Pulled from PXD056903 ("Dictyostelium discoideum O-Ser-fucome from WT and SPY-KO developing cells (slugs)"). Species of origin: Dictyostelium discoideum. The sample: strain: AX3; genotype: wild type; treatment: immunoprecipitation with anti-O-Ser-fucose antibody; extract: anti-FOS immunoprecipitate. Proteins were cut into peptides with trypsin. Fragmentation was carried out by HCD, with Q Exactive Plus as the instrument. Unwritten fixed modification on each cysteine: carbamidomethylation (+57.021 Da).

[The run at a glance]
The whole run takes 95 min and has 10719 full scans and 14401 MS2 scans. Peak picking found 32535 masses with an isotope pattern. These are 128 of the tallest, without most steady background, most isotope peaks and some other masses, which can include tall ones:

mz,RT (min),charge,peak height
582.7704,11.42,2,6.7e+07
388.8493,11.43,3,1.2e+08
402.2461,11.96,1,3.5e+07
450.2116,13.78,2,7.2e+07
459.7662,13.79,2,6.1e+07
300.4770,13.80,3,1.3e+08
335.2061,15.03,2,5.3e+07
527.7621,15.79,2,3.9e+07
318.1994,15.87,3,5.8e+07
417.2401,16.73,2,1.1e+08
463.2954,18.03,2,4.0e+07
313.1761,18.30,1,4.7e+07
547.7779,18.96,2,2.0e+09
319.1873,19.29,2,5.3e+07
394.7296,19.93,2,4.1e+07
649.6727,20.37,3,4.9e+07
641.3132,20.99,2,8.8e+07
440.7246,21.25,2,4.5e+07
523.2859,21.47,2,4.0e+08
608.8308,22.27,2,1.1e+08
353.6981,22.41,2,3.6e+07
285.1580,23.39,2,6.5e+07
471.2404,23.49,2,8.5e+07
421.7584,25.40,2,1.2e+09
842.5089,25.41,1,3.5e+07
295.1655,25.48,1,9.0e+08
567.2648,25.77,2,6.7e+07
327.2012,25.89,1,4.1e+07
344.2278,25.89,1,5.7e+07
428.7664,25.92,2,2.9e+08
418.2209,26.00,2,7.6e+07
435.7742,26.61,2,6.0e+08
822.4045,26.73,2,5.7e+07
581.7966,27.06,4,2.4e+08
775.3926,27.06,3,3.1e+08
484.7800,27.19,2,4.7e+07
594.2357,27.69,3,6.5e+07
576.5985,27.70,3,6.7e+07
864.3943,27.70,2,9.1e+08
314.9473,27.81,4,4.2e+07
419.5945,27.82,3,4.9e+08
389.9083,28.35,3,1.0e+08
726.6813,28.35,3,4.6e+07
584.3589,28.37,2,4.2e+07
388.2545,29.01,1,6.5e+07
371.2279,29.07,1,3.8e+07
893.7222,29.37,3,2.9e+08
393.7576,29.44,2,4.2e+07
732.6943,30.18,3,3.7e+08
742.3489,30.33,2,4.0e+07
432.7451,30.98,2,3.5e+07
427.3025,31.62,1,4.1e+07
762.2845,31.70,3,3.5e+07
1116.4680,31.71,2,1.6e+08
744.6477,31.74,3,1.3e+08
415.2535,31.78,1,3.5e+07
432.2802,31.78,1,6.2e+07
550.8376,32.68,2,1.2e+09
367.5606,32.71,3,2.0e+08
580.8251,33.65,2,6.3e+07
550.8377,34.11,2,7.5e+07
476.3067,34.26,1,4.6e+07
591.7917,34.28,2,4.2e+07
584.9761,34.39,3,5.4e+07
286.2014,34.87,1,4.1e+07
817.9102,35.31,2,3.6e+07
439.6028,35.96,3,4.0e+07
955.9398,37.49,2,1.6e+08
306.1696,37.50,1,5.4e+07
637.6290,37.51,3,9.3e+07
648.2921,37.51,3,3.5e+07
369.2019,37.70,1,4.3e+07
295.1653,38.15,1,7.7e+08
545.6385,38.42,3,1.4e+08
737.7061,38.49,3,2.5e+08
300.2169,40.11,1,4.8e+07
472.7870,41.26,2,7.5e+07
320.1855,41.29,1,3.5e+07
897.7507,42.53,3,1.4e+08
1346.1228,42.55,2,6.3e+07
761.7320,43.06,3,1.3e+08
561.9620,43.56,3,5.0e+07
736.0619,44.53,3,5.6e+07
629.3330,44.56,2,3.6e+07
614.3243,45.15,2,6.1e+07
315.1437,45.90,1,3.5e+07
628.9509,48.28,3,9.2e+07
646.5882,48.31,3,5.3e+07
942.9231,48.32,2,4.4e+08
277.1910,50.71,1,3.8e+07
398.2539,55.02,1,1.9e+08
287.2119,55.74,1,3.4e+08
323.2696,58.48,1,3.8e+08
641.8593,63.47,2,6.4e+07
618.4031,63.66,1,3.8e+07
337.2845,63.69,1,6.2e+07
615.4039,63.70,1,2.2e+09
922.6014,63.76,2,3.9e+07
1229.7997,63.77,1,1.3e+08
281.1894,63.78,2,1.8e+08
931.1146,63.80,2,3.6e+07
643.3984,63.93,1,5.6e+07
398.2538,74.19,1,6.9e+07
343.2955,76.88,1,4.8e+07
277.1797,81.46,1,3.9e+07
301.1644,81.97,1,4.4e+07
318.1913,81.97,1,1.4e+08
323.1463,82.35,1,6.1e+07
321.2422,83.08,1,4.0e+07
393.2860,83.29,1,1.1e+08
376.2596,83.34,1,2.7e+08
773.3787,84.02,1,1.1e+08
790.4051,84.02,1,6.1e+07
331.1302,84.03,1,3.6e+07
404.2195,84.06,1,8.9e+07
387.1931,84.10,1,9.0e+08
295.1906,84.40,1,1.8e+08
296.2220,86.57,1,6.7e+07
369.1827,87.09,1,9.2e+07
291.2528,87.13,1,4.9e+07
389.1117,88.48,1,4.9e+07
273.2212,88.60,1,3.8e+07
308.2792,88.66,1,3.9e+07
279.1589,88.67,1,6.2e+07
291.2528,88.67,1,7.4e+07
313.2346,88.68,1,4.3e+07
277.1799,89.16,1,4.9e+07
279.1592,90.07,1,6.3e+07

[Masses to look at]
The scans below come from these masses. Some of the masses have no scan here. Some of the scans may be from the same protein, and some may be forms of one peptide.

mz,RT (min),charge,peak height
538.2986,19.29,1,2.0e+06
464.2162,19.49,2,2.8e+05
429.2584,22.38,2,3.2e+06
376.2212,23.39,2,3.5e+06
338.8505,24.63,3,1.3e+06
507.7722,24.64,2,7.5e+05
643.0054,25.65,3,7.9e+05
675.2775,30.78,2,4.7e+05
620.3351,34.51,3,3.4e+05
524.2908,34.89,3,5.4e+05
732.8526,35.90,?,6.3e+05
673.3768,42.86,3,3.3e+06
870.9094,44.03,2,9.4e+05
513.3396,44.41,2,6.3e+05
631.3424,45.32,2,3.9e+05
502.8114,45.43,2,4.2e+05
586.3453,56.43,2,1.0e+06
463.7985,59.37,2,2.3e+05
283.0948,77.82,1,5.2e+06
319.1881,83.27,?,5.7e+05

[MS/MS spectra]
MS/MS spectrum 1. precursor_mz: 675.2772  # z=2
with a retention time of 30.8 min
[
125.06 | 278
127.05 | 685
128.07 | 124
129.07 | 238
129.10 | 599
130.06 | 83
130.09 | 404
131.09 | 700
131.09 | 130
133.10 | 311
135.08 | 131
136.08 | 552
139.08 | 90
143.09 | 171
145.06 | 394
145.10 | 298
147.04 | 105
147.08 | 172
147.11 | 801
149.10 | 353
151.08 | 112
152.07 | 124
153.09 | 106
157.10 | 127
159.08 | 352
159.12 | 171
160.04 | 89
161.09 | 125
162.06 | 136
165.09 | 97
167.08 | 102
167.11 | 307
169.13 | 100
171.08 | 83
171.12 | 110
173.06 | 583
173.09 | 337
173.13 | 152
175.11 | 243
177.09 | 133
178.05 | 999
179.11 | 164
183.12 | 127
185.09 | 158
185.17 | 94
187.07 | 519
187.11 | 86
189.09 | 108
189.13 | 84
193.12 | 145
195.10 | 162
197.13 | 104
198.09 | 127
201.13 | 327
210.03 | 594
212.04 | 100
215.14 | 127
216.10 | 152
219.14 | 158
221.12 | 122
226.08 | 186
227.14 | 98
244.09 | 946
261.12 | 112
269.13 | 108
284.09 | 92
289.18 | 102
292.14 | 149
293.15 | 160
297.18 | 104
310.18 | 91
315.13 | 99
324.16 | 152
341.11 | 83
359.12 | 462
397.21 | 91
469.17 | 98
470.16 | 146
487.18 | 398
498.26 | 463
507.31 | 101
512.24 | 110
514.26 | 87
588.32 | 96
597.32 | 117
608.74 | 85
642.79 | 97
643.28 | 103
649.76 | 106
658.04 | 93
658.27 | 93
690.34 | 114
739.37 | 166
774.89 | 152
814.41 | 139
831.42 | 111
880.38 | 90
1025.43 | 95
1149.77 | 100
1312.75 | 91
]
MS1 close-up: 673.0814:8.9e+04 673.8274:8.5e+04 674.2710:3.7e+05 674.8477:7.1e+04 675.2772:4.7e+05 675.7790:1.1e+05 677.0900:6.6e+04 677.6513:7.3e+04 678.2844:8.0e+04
What it could be: not identified

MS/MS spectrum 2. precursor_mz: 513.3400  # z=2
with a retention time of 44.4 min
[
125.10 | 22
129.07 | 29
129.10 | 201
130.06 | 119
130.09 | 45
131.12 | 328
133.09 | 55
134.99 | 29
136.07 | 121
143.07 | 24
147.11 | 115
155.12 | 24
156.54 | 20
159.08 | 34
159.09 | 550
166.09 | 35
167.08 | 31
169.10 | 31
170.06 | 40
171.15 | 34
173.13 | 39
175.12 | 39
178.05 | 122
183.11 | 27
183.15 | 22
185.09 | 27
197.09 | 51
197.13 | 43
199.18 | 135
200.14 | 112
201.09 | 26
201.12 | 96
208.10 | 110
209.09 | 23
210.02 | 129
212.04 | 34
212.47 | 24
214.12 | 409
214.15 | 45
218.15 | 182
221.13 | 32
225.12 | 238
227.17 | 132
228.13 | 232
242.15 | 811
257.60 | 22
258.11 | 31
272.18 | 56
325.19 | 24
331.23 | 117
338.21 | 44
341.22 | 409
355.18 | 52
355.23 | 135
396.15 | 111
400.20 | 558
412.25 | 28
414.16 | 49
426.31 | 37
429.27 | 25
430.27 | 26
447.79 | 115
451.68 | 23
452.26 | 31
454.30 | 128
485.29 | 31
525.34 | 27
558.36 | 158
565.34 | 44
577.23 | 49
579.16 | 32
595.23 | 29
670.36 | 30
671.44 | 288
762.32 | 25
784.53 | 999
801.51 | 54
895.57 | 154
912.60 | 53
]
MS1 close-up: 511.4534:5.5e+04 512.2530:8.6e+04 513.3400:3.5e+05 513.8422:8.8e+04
What it could be:
  IQLINLLAK [high, 99%]
Labelled peaks: 784.53 y7, 242.15 b2, 341.22 internal LIN, 671.44 y6, 225.12 b2-NH3, 129.10 y1-H2O, 218.15 y2, 558.36 y5, 895.57 y8-NH3, 355.23 b3, 454.30 internal LINL, 331.23 y3, 147.11 y1, 200.14 y2-H2O, 201.12 y2-NH3, 912.60 y8, 214.15 a2, 130.09 y1-NH3, 565.34 b5-NH3, 338.21 b3-NH3, 426.31 y4-H2O, 412.25 internal NLLA

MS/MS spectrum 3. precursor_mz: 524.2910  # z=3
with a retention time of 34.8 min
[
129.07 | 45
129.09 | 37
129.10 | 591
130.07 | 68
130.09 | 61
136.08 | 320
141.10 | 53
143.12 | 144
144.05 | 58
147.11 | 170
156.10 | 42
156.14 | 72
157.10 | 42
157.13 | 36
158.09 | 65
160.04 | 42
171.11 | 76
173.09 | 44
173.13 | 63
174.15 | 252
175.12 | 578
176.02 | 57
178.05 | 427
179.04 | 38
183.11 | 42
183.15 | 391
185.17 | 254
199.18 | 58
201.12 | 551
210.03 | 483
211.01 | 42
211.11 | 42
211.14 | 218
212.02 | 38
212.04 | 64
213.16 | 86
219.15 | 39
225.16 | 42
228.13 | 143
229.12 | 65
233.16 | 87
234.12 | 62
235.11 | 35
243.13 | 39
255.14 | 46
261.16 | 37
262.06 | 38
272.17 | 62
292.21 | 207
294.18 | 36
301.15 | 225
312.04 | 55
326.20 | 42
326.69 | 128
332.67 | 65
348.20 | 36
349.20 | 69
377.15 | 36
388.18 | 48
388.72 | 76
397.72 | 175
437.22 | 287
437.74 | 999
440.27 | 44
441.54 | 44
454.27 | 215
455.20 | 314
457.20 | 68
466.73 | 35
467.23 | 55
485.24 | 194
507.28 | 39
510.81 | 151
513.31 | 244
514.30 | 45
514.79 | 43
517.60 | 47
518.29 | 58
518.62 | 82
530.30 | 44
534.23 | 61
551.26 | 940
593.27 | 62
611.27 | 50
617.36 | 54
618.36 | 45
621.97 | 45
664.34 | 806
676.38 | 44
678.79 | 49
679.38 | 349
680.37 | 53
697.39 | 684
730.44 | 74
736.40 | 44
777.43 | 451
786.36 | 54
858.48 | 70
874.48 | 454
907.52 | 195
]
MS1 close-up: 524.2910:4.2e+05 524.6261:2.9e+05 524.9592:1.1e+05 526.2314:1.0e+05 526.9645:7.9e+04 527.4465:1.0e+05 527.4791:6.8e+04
What it could be:
  VIKGDPSPLLNFDR [high, 99%]
Labelled peaks: 437.74 y7^2, 551.26 y4, 664.34 y5, 697.39 b7, 175.12 y1, 874.48 y7, 777.43 y6, 183.15 internal PL-CO, 679.38 b7-H2O, 437.22 y3, 185.17 a2, 513.31 b5, 301.15 internal KGD, 211.14 internal PL, 454.27 b9^2, 907.52 b9, 397.72 b8^2, 510.81 b10^2, 228.13 internal LN, 213.16 b2, 518.62 precursor-NH3^3, 388.72 b8-H2O^2, 349.20 b7^2, 158.09 y1-NH3, 332.67 y5^2, 534.23 y4-NH3, 518.29 precursor-H2O^3, 736.40 y13^2

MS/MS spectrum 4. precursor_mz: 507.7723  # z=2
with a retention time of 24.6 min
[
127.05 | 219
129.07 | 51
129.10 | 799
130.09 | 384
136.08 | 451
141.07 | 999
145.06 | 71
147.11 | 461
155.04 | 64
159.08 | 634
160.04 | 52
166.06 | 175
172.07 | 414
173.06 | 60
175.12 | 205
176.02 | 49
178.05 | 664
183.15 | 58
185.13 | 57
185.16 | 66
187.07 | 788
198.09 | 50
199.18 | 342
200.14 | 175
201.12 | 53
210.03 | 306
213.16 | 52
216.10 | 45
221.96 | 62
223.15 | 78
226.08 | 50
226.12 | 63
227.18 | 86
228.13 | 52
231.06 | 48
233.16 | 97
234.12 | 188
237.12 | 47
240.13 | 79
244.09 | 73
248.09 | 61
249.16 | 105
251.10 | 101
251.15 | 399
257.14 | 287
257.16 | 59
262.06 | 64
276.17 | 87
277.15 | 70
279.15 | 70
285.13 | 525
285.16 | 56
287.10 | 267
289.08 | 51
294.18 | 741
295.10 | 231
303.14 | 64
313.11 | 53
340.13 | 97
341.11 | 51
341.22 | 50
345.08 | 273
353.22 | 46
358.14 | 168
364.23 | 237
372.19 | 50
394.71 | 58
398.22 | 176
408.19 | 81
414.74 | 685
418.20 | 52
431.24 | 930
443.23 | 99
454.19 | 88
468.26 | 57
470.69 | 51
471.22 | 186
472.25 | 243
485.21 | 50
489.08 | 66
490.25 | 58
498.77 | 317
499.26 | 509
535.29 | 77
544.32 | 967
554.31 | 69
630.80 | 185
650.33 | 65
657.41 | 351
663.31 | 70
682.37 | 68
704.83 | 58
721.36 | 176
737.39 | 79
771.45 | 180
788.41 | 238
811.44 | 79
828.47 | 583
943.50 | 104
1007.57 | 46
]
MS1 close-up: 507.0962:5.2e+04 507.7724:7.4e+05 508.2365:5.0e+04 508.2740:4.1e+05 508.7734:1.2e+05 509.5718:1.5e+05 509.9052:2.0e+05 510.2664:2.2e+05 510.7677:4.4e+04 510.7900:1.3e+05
What it could be:
  ADGNIIHFK [high, 99%]
Labelled peaks: 544.32 y4, 431.24 y3, 129.10 y1-H2O, 187.07 b2, 294.18 y2, 414.74 y7^2, 159.08 a2, 828.47 y7, 499.26 precursor-NH3^2, 147.11 y1, 172.07 internal GN, 251.15 internal IH, 130.09 y1-NH3, 657.41 y5, 199.18 internal II-CO, 498.77 precursor-H2O^2, 287.10 internal DGN, 472.25 y8^2, 364.23 internal IIH, 471.22 b5, 771.45 y6, 721.36 b7, 398.22 internal IHF, 200.14 internal NI-CO, 358.14 b4, 943.50 y8, 443.23 a5, 340.13 b4-H2O, 454.19 b5-NH3, 276.17 y2-H2O, 227.18 internal II, 811.44 y7-NH3, 223.15 internal IH-CO, 244.09 b3, 145.06 internal DG-CO, 277.15 y2-NH3, 173.06 internal DG, 228.13 internal NI, 341.11 b4-NH3, 341.22 internal NII, 226.08 b3-H2O, 216.10 a3

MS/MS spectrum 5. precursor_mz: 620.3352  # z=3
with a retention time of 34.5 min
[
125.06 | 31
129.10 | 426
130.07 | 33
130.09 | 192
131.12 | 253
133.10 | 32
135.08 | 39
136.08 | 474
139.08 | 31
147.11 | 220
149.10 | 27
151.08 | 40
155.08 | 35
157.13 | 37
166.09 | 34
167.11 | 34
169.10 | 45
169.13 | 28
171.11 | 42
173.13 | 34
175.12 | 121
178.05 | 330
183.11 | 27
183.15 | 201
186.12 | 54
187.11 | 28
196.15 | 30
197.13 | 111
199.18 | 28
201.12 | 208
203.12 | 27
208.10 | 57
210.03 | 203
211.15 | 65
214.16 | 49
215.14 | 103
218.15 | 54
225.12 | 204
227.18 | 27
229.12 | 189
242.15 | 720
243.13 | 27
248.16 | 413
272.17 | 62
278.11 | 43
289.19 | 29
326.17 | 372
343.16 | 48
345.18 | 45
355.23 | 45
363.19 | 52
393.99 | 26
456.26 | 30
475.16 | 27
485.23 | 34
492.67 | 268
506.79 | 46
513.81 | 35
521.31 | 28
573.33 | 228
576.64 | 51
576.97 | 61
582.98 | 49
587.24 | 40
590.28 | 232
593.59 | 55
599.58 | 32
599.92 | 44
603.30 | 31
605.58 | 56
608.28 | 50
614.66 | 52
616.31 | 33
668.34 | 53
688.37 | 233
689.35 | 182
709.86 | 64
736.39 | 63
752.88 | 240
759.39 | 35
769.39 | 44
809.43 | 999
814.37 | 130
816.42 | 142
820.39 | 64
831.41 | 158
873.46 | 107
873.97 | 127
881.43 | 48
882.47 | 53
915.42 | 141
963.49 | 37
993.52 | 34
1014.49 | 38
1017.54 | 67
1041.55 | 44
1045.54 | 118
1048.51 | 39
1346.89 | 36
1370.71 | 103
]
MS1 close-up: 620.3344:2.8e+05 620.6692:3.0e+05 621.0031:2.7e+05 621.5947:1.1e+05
What it could be:
  IQIEGRPDTIYPLDTK [high, 99%]
Labelled peaks: 809.43 y14^2, 242.15 b2, 136.08 imm(Y), 129.10 y1-H2O, 248.16 y2, 326.17 internal PLD, 752.88 y13^2, 688.37 y12^2, 573.33 y5, 147.11 y1, 201.12 internal LD-CO, 225.12 b2-NH3, 183.15 internal PL-CO, 130.09 y1-NH3, 229.12 internal LD, 873.97 y15^2 isotope, 197.13 internal TI-H2O, 873.46 y15^2, 215.14 internal TI, 211.15 internal PL, 736.39 y6, 614.66 precursor-NH3^3, 363.19 y3, 214.16 a2, 345.18 y3-H2O, 355.23 b3, 1048.51 y9-NH3, 456.26 internal IEGR, 243.13 internal IE

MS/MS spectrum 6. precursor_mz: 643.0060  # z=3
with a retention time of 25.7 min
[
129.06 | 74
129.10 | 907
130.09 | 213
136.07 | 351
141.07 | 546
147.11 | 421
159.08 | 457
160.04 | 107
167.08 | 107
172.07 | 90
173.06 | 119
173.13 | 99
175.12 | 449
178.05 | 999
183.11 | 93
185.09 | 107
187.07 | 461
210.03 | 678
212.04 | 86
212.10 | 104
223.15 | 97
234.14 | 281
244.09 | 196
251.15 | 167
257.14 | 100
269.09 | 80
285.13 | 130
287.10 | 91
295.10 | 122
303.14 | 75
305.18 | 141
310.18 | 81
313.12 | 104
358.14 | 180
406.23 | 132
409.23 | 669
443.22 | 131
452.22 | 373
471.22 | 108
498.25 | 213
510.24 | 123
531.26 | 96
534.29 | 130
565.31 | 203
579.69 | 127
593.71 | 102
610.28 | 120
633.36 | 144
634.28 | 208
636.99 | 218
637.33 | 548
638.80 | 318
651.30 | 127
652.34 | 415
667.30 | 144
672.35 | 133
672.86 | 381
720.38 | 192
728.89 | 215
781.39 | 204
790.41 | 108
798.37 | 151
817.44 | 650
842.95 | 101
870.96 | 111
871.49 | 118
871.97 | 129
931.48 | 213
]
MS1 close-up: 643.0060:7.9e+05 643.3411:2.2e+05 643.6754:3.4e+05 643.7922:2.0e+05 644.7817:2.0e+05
Relative to scan 4, the neutral mass is about 912.47 Da heavier. Recurring here: scan 4's b2, b3, b4, b5 and y1. Moved by the same mass, divided by the ion's charge: scan 4's y7^2 to 870.96 (y16^2 here).
What it could be:
  ADGNIIHFKNPSVQTASK [high, 99%]
Labelled peaks: 129.10 y1-H2O, 409.23 y8^2, 817.44 y8, 637.33 precursor-NH3^3, 187.07 b2, 159.08 a2, 147.11 y1, 234.14 y2, 636.99 precursor-H2O^3, 728.89 y13^2, 130.09 y1-NH3, 931.48 y9, 244.09 b3, 720.38 y7, 358.14 b4, 633.36 y6, 305.18 y3, 672.35 y12^2, 406.23 y4, 534.29 y5, 870.96 y16^2, 471.22 b5, 287.10 internal DGN

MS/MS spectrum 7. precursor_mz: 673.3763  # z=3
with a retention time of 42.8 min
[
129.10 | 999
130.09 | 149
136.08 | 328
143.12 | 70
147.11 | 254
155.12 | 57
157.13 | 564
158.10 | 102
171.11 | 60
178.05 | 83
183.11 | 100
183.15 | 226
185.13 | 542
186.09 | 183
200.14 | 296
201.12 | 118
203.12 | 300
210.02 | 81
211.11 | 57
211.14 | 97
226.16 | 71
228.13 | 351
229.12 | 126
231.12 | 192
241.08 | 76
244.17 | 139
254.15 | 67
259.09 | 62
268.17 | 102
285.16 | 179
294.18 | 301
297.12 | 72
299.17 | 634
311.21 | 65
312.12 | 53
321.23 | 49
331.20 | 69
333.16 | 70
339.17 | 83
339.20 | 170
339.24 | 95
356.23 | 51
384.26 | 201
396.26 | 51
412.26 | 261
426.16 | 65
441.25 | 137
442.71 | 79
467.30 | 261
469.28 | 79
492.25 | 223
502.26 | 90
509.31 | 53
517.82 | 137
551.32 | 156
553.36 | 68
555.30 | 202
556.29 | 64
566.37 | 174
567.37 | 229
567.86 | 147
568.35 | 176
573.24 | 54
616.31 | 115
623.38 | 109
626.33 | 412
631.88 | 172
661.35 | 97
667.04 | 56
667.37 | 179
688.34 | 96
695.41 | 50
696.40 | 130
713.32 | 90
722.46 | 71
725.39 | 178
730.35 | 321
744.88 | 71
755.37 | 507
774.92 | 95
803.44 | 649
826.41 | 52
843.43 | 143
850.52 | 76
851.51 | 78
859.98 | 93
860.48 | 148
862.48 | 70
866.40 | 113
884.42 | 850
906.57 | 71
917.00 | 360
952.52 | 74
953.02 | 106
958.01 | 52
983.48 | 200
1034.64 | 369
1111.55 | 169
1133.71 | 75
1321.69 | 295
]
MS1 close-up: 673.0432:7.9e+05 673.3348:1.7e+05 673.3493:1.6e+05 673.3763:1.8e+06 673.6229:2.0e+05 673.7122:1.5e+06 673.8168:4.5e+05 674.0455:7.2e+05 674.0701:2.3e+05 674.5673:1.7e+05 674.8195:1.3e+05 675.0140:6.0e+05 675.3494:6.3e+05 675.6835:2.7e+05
What it could be:
  LANLGVKPIGAVEEANFFK picked at isotope +1 [high, 99%]
Labelled peaks: 129.10 y1-H2O, 884.42 y7, 803.44 y15^2, 299.17 b3, 157.13 a2, 185.13 b2, 755.37 y6, 626.33 y5, 1034.64 b11, 917.00 y17^2, 228.13 internal NL, 294.18 y2, 200.14 internal NL-CO, 1321.69 y12, 412.26 b4, 147.11 y1, 183.15 internal PI-CO, 492.25 y8^2, 555.30 y4, 384.26 a4, 983.48 y8, 186.09 internal AN, 285.16 internal NLG, 667.37 precursor-NH3^3, 725.39 y13^2, 568.35 b6, 631.88 b13^2, 339.20 internal PIGA, 1111.55 y10, 551.32 b6-NH3, 130.09 y1-NH3, 860.48 y16^2 isotope, 517.82 b11^2, 441.25 y3, 696.40 b14^2, 229.12 internal VE, 201.12 internal VE-CO, 866.40 y7-H2O, 953.02 y18^2 isotope, 268.17 internal PIG, 211.14 internal PI, 661.35 y12^2, 774.92 y14^2, 339.24 internal KPI, 859.98 y16^2, 469.28 b5, 442.71 y7^2, 241.08 internal EE-H2O, 1133.71 b12, 952.52 y18^2, 906.57 b9, 226.16 internal KP, 143.12 internal LG-CO, 862.48 b17^2, 333.16 internal ANF, 259.09 internal EE, 171.11 internal LG, 211.11 internal VE-H2O, 667.04 precursor-H2O^3, 509.31 b11-NH3^2, 396.26 internal KPIG

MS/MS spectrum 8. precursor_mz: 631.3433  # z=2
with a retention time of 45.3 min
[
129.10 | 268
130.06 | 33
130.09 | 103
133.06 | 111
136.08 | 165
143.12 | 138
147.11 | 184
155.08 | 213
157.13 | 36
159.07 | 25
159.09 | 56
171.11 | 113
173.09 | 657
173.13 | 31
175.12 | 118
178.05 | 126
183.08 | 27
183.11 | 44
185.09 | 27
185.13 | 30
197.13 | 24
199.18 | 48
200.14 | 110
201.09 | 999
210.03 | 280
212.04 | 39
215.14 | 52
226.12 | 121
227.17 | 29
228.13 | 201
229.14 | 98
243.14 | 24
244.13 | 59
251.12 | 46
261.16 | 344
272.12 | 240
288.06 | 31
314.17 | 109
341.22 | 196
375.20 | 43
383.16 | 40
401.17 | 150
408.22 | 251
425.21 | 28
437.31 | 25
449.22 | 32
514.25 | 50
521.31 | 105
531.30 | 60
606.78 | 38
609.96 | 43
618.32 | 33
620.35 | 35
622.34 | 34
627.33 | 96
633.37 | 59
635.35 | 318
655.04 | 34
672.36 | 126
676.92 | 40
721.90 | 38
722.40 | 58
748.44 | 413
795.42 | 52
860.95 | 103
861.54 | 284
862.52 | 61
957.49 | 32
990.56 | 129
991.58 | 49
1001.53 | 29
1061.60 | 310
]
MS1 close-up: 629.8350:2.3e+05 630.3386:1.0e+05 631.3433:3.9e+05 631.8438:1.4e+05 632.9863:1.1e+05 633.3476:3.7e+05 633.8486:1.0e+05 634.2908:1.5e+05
What it could be:
  AEAELLNLFNK [high, 99%]
Labelled peaks: 201.09 b2, 173.09 a2, 748.44 y6, 261.16 y2, 635.35 y5, 1061.60 y9, 129.10 y1-H2O, 408.22 y3, 272.12 b3, 228.13 internal LN, 341.22 internal LLN, 147.11 y1, 401.17 b4, 990.56 y8, 200.14 internal LN-CO, 314.17 internal AEL, 521.31 y4, 130.09 y1-NH3, 627.33 b6, 531.30 y9^2, 244.13 a3, 514.25 b5, 199.18 internal LL-CO, 375.20 internal NLF, 383.16 b4-H2O, 622.34 precursor-H2O^2, 618.32 y5-NH3, 227.17 internal LL, 1001.53 b9, 183.08 b2-H2O

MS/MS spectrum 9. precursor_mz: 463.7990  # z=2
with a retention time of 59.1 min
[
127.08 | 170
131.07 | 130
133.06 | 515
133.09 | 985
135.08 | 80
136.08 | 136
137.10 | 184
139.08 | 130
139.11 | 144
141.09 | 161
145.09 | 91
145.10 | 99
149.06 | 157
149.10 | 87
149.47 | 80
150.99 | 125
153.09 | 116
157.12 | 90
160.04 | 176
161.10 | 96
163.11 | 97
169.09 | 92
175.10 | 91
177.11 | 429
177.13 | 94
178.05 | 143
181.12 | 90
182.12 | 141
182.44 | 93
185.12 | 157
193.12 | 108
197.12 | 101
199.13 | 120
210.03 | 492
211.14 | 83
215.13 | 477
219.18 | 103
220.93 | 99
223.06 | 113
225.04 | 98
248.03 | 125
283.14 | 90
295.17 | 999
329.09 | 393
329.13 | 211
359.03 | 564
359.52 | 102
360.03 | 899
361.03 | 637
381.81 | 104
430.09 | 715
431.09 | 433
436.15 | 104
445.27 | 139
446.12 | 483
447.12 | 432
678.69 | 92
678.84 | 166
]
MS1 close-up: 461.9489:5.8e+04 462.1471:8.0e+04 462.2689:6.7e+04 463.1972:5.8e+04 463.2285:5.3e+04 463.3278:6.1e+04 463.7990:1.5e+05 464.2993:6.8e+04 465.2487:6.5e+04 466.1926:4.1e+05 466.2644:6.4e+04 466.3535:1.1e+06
What it could be: no peptide assigned

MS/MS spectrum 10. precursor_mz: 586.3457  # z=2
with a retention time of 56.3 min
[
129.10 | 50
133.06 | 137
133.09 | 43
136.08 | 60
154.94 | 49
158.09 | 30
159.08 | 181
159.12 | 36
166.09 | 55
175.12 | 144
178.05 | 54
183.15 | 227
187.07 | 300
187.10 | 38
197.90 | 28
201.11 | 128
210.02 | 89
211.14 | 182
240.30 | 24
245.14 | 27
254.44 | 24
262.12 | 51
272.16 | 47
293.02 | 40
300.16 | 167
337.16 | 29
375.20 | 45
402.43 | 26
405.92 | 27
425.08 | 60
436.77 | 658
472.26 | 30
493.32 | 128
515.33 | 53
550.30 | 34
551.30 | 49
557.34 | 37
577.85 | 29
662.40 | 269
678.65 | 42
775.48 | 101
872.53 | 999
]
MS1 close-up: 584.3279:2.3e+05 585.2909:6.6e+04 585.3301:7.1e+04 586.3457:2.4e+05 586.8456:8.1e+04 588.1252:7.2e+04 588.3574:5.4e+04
What it could be:
  DALPLFNLLR [high, 99%]
Labelled peaks: 872.53 y7, 436.77 y7^2, 187.07 b2, 662.40 y5, 183.15 internal LP-CO, 211.14 internal LP, 159.08 a2, 300.16 b3, 175.12 y1, 493.32 y8^2, 775.48 y6, 515.33 y4, 262.12 internal FN, 272.16 a3, 375.20 internal LFN, 158.09 y1-NH3

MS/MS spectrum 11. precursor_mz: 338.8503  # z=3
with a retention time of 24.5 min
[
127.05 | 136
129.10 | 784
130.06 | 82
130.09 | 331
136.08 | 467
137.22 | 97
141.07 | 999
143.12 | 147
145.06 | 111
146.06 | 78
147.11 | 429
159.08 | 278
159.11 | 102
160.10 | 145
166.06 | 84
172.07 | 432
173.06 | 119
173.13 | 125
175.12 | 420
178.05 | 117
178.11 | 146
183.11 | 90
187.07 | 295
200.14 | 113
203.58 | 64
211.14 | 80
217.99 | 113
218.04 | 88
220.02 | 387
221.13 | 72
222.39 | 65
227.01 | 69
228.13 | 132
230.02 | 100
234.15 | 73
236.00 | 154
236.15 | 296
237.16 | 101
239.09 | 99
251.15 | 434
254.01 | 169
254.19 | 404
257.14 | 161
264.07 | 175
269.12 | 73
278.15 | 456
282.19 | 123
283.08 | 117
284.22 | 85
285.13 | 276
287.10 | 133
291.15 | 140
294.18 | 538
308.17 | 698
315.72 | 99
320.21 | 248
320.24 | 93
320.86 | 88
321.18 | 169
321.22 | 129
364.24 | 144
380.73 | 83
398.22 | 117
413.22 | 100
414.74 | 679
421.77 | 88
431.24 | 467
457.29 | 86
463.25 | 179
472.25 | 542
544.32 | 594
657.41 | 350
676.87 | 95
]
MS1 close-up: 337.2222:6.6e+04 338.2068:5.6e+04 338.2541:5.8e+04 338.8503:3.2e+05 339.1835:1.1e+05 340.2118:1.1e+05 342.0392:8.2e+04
Same neutral mass as scan 4, in a different charge state and at about the same time. The peaks in common include that scan's b2, y1, y2, y3, y4, y5, y7^2 and y8^2.
What it could be:
  ADGNIIHFK [high, 99%]
Labelled peaks: 129.10 y1-H2O, 414.74 y7^2, 544.32 y4, 472.25 y8^2, 294.18 y2, 431.24 y3, 147.11 y1, 657.41 y5, 130.09 y1-NH3, 187.07 b2, 159.08 a2, 463.25 y8-H2O^2, 287.10 internal DGN, 398.22 internal IHF

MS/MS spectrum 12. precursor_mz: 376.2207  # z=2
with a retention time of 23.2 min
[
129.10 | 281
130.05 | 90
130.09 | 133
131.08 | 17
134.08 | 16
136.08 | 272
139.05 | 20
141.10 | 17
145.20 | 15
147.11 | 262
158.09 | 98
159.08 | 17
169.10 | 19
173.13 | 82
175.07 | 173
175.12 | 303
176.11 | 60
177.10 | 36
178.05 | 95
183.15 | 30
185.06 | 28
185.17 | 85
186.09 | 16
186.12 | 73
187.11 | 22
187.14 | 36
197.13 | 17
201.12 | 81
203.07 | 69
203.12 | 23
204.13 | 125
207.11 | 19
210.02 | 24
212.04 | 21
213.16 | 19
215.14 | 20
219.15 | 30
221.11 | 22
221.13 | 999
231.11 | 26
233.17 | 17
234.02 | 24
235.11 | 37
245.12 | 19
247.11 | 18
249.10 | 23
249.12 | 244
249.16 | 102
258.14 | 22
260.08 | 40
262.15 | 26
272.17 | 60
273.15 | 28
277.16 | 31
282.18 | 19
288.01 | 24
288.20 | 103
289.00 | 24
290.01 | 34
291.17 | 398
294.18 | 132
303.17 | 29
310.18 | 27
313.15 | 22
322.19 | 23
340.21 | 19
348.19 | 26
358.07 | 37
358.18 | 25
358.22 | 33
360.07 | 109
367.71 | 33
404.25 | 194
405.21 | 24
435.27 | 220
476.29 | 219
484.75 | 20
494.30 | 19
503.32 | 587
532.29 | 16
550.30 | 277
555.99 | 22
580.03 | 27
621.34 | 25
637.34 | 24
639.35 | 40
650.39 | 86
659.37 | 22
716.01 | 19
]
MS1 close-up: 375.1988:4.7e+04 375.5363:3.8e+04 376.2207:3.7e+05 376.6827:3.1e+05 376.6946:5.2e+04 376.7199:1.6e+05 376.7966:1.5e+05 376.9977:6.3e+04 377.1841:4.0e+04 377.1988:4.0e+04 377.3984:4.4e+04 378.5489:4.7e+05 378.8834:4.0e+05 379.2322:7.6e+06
What it could be:
  TFVISGK [high, 99%]
Labelled peaks: 221.13 a2, 503.32 y5, 291.17 y3, 129.10 y1-H2O, 147.11 y1, 249.12 b2, 404.25 y4, 130.09 y1-NH3, 204.13 y2, 650.39 y6, 185.17 internal VI-CO, 173.13 internal IS-CO, 201.12 internal IS, 186.12 y2-H2O, 273.15 y3-H2O, 348.19 b3, 231.11 b2-H2O, 258.14 internal ISG, 187.11 y2-NH3, 213.16 internal VI

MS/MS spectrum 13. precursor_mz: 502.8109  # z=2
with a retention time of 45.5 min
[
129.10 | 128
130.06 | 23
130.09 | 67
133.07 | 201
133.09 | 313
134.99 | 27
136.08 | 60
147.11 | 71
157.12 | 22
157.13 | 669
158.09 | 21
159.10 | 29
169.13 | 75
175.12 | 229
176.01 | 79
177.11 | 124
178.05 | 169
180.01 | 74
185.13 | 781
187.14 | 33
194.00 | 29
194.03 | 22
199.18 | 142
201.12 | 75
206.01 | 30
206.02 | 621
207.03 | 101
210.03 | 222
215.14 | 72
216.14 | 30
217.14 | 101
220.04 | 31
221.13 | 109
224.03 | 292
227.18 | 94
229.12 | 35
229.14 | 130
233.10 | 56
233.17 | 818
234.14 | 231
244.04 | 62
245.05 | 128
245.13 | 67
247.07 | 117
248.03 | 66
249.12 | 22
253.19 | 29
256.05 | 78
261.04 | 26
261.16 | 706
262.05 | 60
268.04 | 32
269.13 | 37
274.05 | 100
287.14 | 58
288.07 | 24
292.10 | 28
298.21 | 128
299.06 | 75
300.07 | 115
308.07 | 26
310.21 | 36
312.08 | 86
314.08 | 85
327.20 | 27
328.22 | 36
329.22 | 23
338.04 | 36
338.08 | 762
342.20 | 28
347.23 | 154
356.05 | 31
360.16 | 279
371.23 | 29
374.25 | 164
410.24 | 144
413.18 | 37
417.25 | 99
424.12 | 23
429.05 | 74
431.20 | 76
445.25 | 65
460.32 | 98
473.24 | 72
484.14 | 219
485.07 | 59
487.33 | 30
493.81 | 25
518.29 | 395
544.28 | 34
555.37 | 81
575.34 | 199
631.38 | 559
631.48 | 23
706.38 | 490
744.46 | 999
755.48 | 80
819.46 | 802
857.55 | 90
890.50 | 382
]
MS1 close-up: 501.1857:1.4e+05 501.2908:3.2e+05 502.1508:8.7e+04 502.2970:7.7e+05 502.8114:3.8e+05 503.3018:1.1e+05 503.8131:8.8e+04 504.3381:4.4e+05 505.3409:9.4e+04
What it could be:
  FLLLTLER [high, 99%]
Labelled peaks: 744.46 y6, 233.17 a2, 261.16 b2, 631.38 y5, 518.29 y4, 175.12 y1, 374.25 b3, 417.25 y3, 857.55 y7, 287.14 y2-NH3, 310.21 internal LLT-H2O, 328.22 internal LLT, 487.33 b4, 493.81 precursor-H2O^2, 158.09 y1-NH3
Probable co-eluting peptide: IAIMDILSK (2+), giving 147.11 y1, 185.13 b2, 234.14 y2, 298.21 b3, 347.23 y3, 460.32 y4, 544.28 b5, 575.34 y5, 706.38 y6, 819.46 y7, 890.50 y8

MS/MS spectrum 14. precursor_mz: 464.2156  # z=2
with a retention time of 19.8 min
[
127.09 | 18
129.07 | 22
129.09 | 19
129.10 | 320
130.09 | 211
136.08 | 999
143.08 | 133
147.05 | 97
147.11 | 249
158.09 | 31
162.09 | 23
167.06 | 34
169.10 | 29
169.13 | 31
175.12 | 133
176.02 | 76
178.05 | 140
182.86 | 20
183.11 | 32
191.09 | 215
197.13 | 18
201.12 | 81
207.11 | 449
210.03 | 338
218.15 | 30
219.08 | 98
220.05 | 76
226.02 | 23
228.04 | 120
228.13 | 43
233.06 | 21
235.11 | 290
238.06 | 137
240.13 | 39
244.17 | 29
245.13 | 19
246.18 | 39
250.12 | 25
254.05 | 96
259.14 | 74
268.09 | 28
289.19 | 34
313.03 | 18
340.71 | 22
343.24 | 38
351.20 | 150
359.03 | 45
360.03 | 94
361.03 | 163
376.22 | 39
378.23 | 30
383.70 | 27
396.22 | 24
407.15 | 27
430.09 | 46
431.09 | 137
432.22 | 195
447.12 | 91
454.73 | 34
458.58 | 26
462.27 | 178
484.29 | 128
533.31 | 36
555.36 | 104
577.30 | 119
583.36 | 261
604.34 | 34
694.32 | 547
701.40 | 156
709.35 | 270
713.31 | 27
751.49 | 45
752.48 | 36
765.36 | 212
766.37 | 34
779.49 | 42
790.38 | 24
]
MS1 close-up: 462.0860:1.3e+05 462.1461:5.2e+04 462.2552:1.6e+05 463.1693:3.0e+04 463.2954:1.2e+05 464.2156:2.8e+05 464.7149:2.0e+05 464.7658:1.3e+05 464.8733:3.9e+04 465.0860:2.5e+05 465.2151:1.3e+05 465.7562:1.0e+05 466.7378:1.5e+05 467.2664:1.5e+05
What it could be:
  M(+15.99)ADAFSAAK [low, 60%]
Labelled peaks: 129.10 y1-H2O, 709.35 y7, 147.11 y1, 191.09 a2, 130.09 y1-NH3, 432.22 precursor-CH4SO^2, 577.30 y6-NH3, 219.08 b2, 201.12 y2-NH3, 376.22 y4, 289.19 y3, 218.15 y2
Probable co-eluting peptide: LNPAAVSTR (2+), giving 175.12 y1, 228.13 b2, 396.22 b4, 462.27 y4, 533.31 y5, 604.34 y6, 701.40 y7

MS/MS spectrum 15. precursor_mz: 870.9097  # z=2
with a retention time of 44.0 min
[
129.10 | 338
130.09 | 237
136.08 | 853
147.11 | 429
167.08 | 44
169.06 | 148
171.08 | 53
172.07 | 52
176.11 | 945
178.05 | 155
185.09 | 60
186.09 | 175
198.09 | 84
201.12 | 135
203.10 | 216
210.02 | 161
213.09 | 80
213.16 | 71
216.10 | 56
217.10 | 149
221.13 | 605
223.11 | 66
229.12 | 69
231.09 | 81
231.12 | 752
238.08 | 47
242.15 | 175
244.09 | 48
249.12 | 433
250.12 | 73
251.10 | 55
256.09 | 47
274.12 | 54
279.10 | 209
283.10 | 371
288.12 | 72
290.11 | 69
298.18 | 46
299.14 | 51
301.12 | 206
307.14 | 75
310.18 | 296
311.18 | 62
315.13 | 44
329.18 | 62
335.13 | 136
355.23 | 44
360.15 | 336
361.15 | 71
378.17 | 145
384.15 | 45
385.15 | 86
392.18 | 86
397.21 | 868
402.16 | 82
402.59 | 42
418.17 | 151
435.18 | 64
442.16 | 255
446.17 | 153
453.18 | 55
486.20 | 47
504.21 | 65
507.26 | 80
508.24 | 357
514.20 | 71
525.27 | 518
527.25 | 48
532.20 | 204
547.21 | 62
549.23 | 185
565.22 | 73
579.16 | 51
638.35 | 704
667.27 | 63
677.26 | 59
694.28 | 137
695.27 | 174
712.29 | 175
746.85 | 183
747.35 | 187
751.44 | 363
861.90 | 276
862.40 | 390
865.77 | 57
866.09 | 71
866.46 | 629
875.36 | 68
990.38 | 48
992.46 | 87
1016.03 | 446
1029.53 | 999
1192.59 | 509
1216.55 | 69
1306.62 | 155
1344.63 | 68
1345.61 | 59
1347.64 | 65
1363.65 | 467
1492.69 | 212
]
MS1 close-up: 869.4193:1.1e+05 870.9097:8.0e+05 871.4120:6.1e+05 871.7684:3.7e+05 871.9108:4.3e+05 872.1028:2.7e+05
What it could be:
  FTEGNYYDILQSYK [high, 99%]
Labelled peaks: 1029.53 y8, 397.21 y3, 136.08 imm(Y), 231.12 b2-H2O, 638.35 y5, 866.46 y7, 221.13 a2, 525.27 y4, 1192.59 y9, 1363.65 y11, 249.12 b2, 147.11 y1, 862.40 precursor-NH3^2, 283.10 internal EGN-H2O, 751.44 y6, 508.24 y4-NH3, 129.10 y1-H2O, 360.15 b3-H2O, 310.18 y2, 861.90 precursor-H2O^2, 442.16 internal YYD, 130.09 y1-NH3, 1492.69 y12, 279.10 internal YD, 301.12 internal EGN, 532.20 b5-NH3, 747.35 y12^2 isotope, 549.23 b5, 746.85 y12^2, 712.29 b6, 242.15 internal LQ, 1306.62 y10, 378.17 b3, 694.28 b6-H2O, 335.13 internal GNY, 201.12 internal DI-CO, 392.18 internal YDI, 198.09 internal QS-H2O, 402.16 internal TEGN, 507.26 y4-H2O, 288.12 internal TEG, 1216.55 b10, 229.12 internal DI, 875.36 b7, 223.11 internal SY-CO, 435.18 b4, 329.18 internal LQS, 216.10 internal QS, 251.10 internal SY, 172.07 internal GN, 990.38 b8, 355.23 internal ILQ

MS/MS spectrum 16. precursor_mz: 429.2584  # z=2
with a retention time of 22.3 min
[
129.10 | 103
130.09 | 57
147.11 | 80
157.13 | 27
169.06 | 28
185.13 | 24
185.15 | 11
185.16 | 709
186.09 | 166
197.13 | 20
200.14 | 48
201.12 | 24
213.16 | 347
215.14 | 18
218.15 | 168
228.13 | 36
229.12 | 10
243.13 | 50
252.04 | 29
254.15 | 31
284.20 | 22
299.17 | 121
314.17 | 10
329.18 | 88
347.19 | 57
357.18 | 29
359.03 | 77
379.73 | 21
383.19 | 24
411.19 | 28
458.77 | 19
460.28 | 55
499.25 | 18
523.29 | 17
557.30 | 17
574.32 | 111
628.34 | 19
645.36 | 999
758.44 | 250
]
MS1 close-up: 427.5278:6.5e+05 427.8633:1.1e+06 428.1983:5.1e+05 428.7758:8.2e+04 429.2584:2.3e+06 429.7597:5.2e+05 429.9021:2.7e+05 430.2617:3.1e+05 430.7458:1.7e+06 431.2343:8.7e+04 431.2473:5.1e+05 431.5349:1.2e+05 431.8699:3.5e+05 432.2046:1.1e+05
What it could be:
  VLANLEAK [high, 99%]
Labelled peaks: 645.36 y6, 185.16 a2, 213.16 b2, 758.44 y7, 218.15 y2, 186.09 internal AN, 299.17 internal LAN, 574.32 y5, 129.10 y1-H2O, 329.18 y3-H2O, 147.11 y1, 347.19 y3, 130.09 y1-NH3, 460.28 y4, 243.13 internal LE, 200.14 y2-H2O, 228.13 internal NL, 357.18 internal NLE, 157.13 internal LA-CO, 185.13 internal LA, 201.12 y2-NH3, 284.20 b3, 379.73 y7^2, 215.14 internal LE-CO, 557.30 y5-NH3, 314.17 internal LEA

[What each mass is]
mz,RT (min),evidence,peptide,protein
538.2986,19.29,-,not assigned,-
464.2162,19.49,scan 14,M(+15.99)ADAFSAAK (uncertain),"nacB, if the peptide is right"
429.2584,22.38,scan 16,VLANLEAK,DDB_G0281815
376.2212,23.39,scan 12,TFVISGK,nacB
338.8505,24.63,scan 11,ADGNIIHFK,nacB
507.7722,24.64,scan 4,ADGNIIHFK,nacB
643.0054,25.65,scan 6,ADGNIIHFKNPSVQTASK,nacB
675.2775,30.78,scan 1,not assigned,-
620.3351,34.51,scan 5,IQIEGRPDTIYPLDTK,rdiA
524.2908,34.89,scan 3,VIKGDPSPLLNFDR,DDB_G0281815
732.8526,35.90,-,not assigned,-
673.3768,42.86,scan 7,LANLGVKPIGAVEEANFFK picked at isotope +1,nacB
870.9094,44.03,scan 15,FTEGNYYDILQSYK,DDB_G0281815
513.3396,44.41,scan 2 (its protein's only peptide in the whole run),IQLINLLAK,PWWP domain-containing protein (Q75JG1) (rests on one peptide)
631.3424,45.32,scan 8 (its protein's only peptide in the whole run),AEAELLNLFNK,Uncharacterized protein (Q54LW2) (rests on one peptide)
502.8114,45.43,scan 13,FLLLTLER,DDB_G0281815
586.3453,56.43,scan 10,DALPLFNLLR,DDB_G0281815
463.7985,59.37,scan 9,not assigned,-
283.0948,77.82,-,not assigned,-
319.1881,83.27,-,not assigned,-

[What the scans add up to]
- Scans 3, 10, 13, 15 and 16: 5 peptides of Golgi to ER traffic protein 4 homolog (DDB_G0281815, Q54TH4). These scans cover residues 5-26 and 202-233 of its 309 residues.
- Scans 4, 6, 7, 11 and 12: 4 peptides of Nascent polypeptide-associated complex subunit beta (nacB, Q54TR8). These scans cover residues 47-90 of its 142 residues. Scan 14 may belong here too.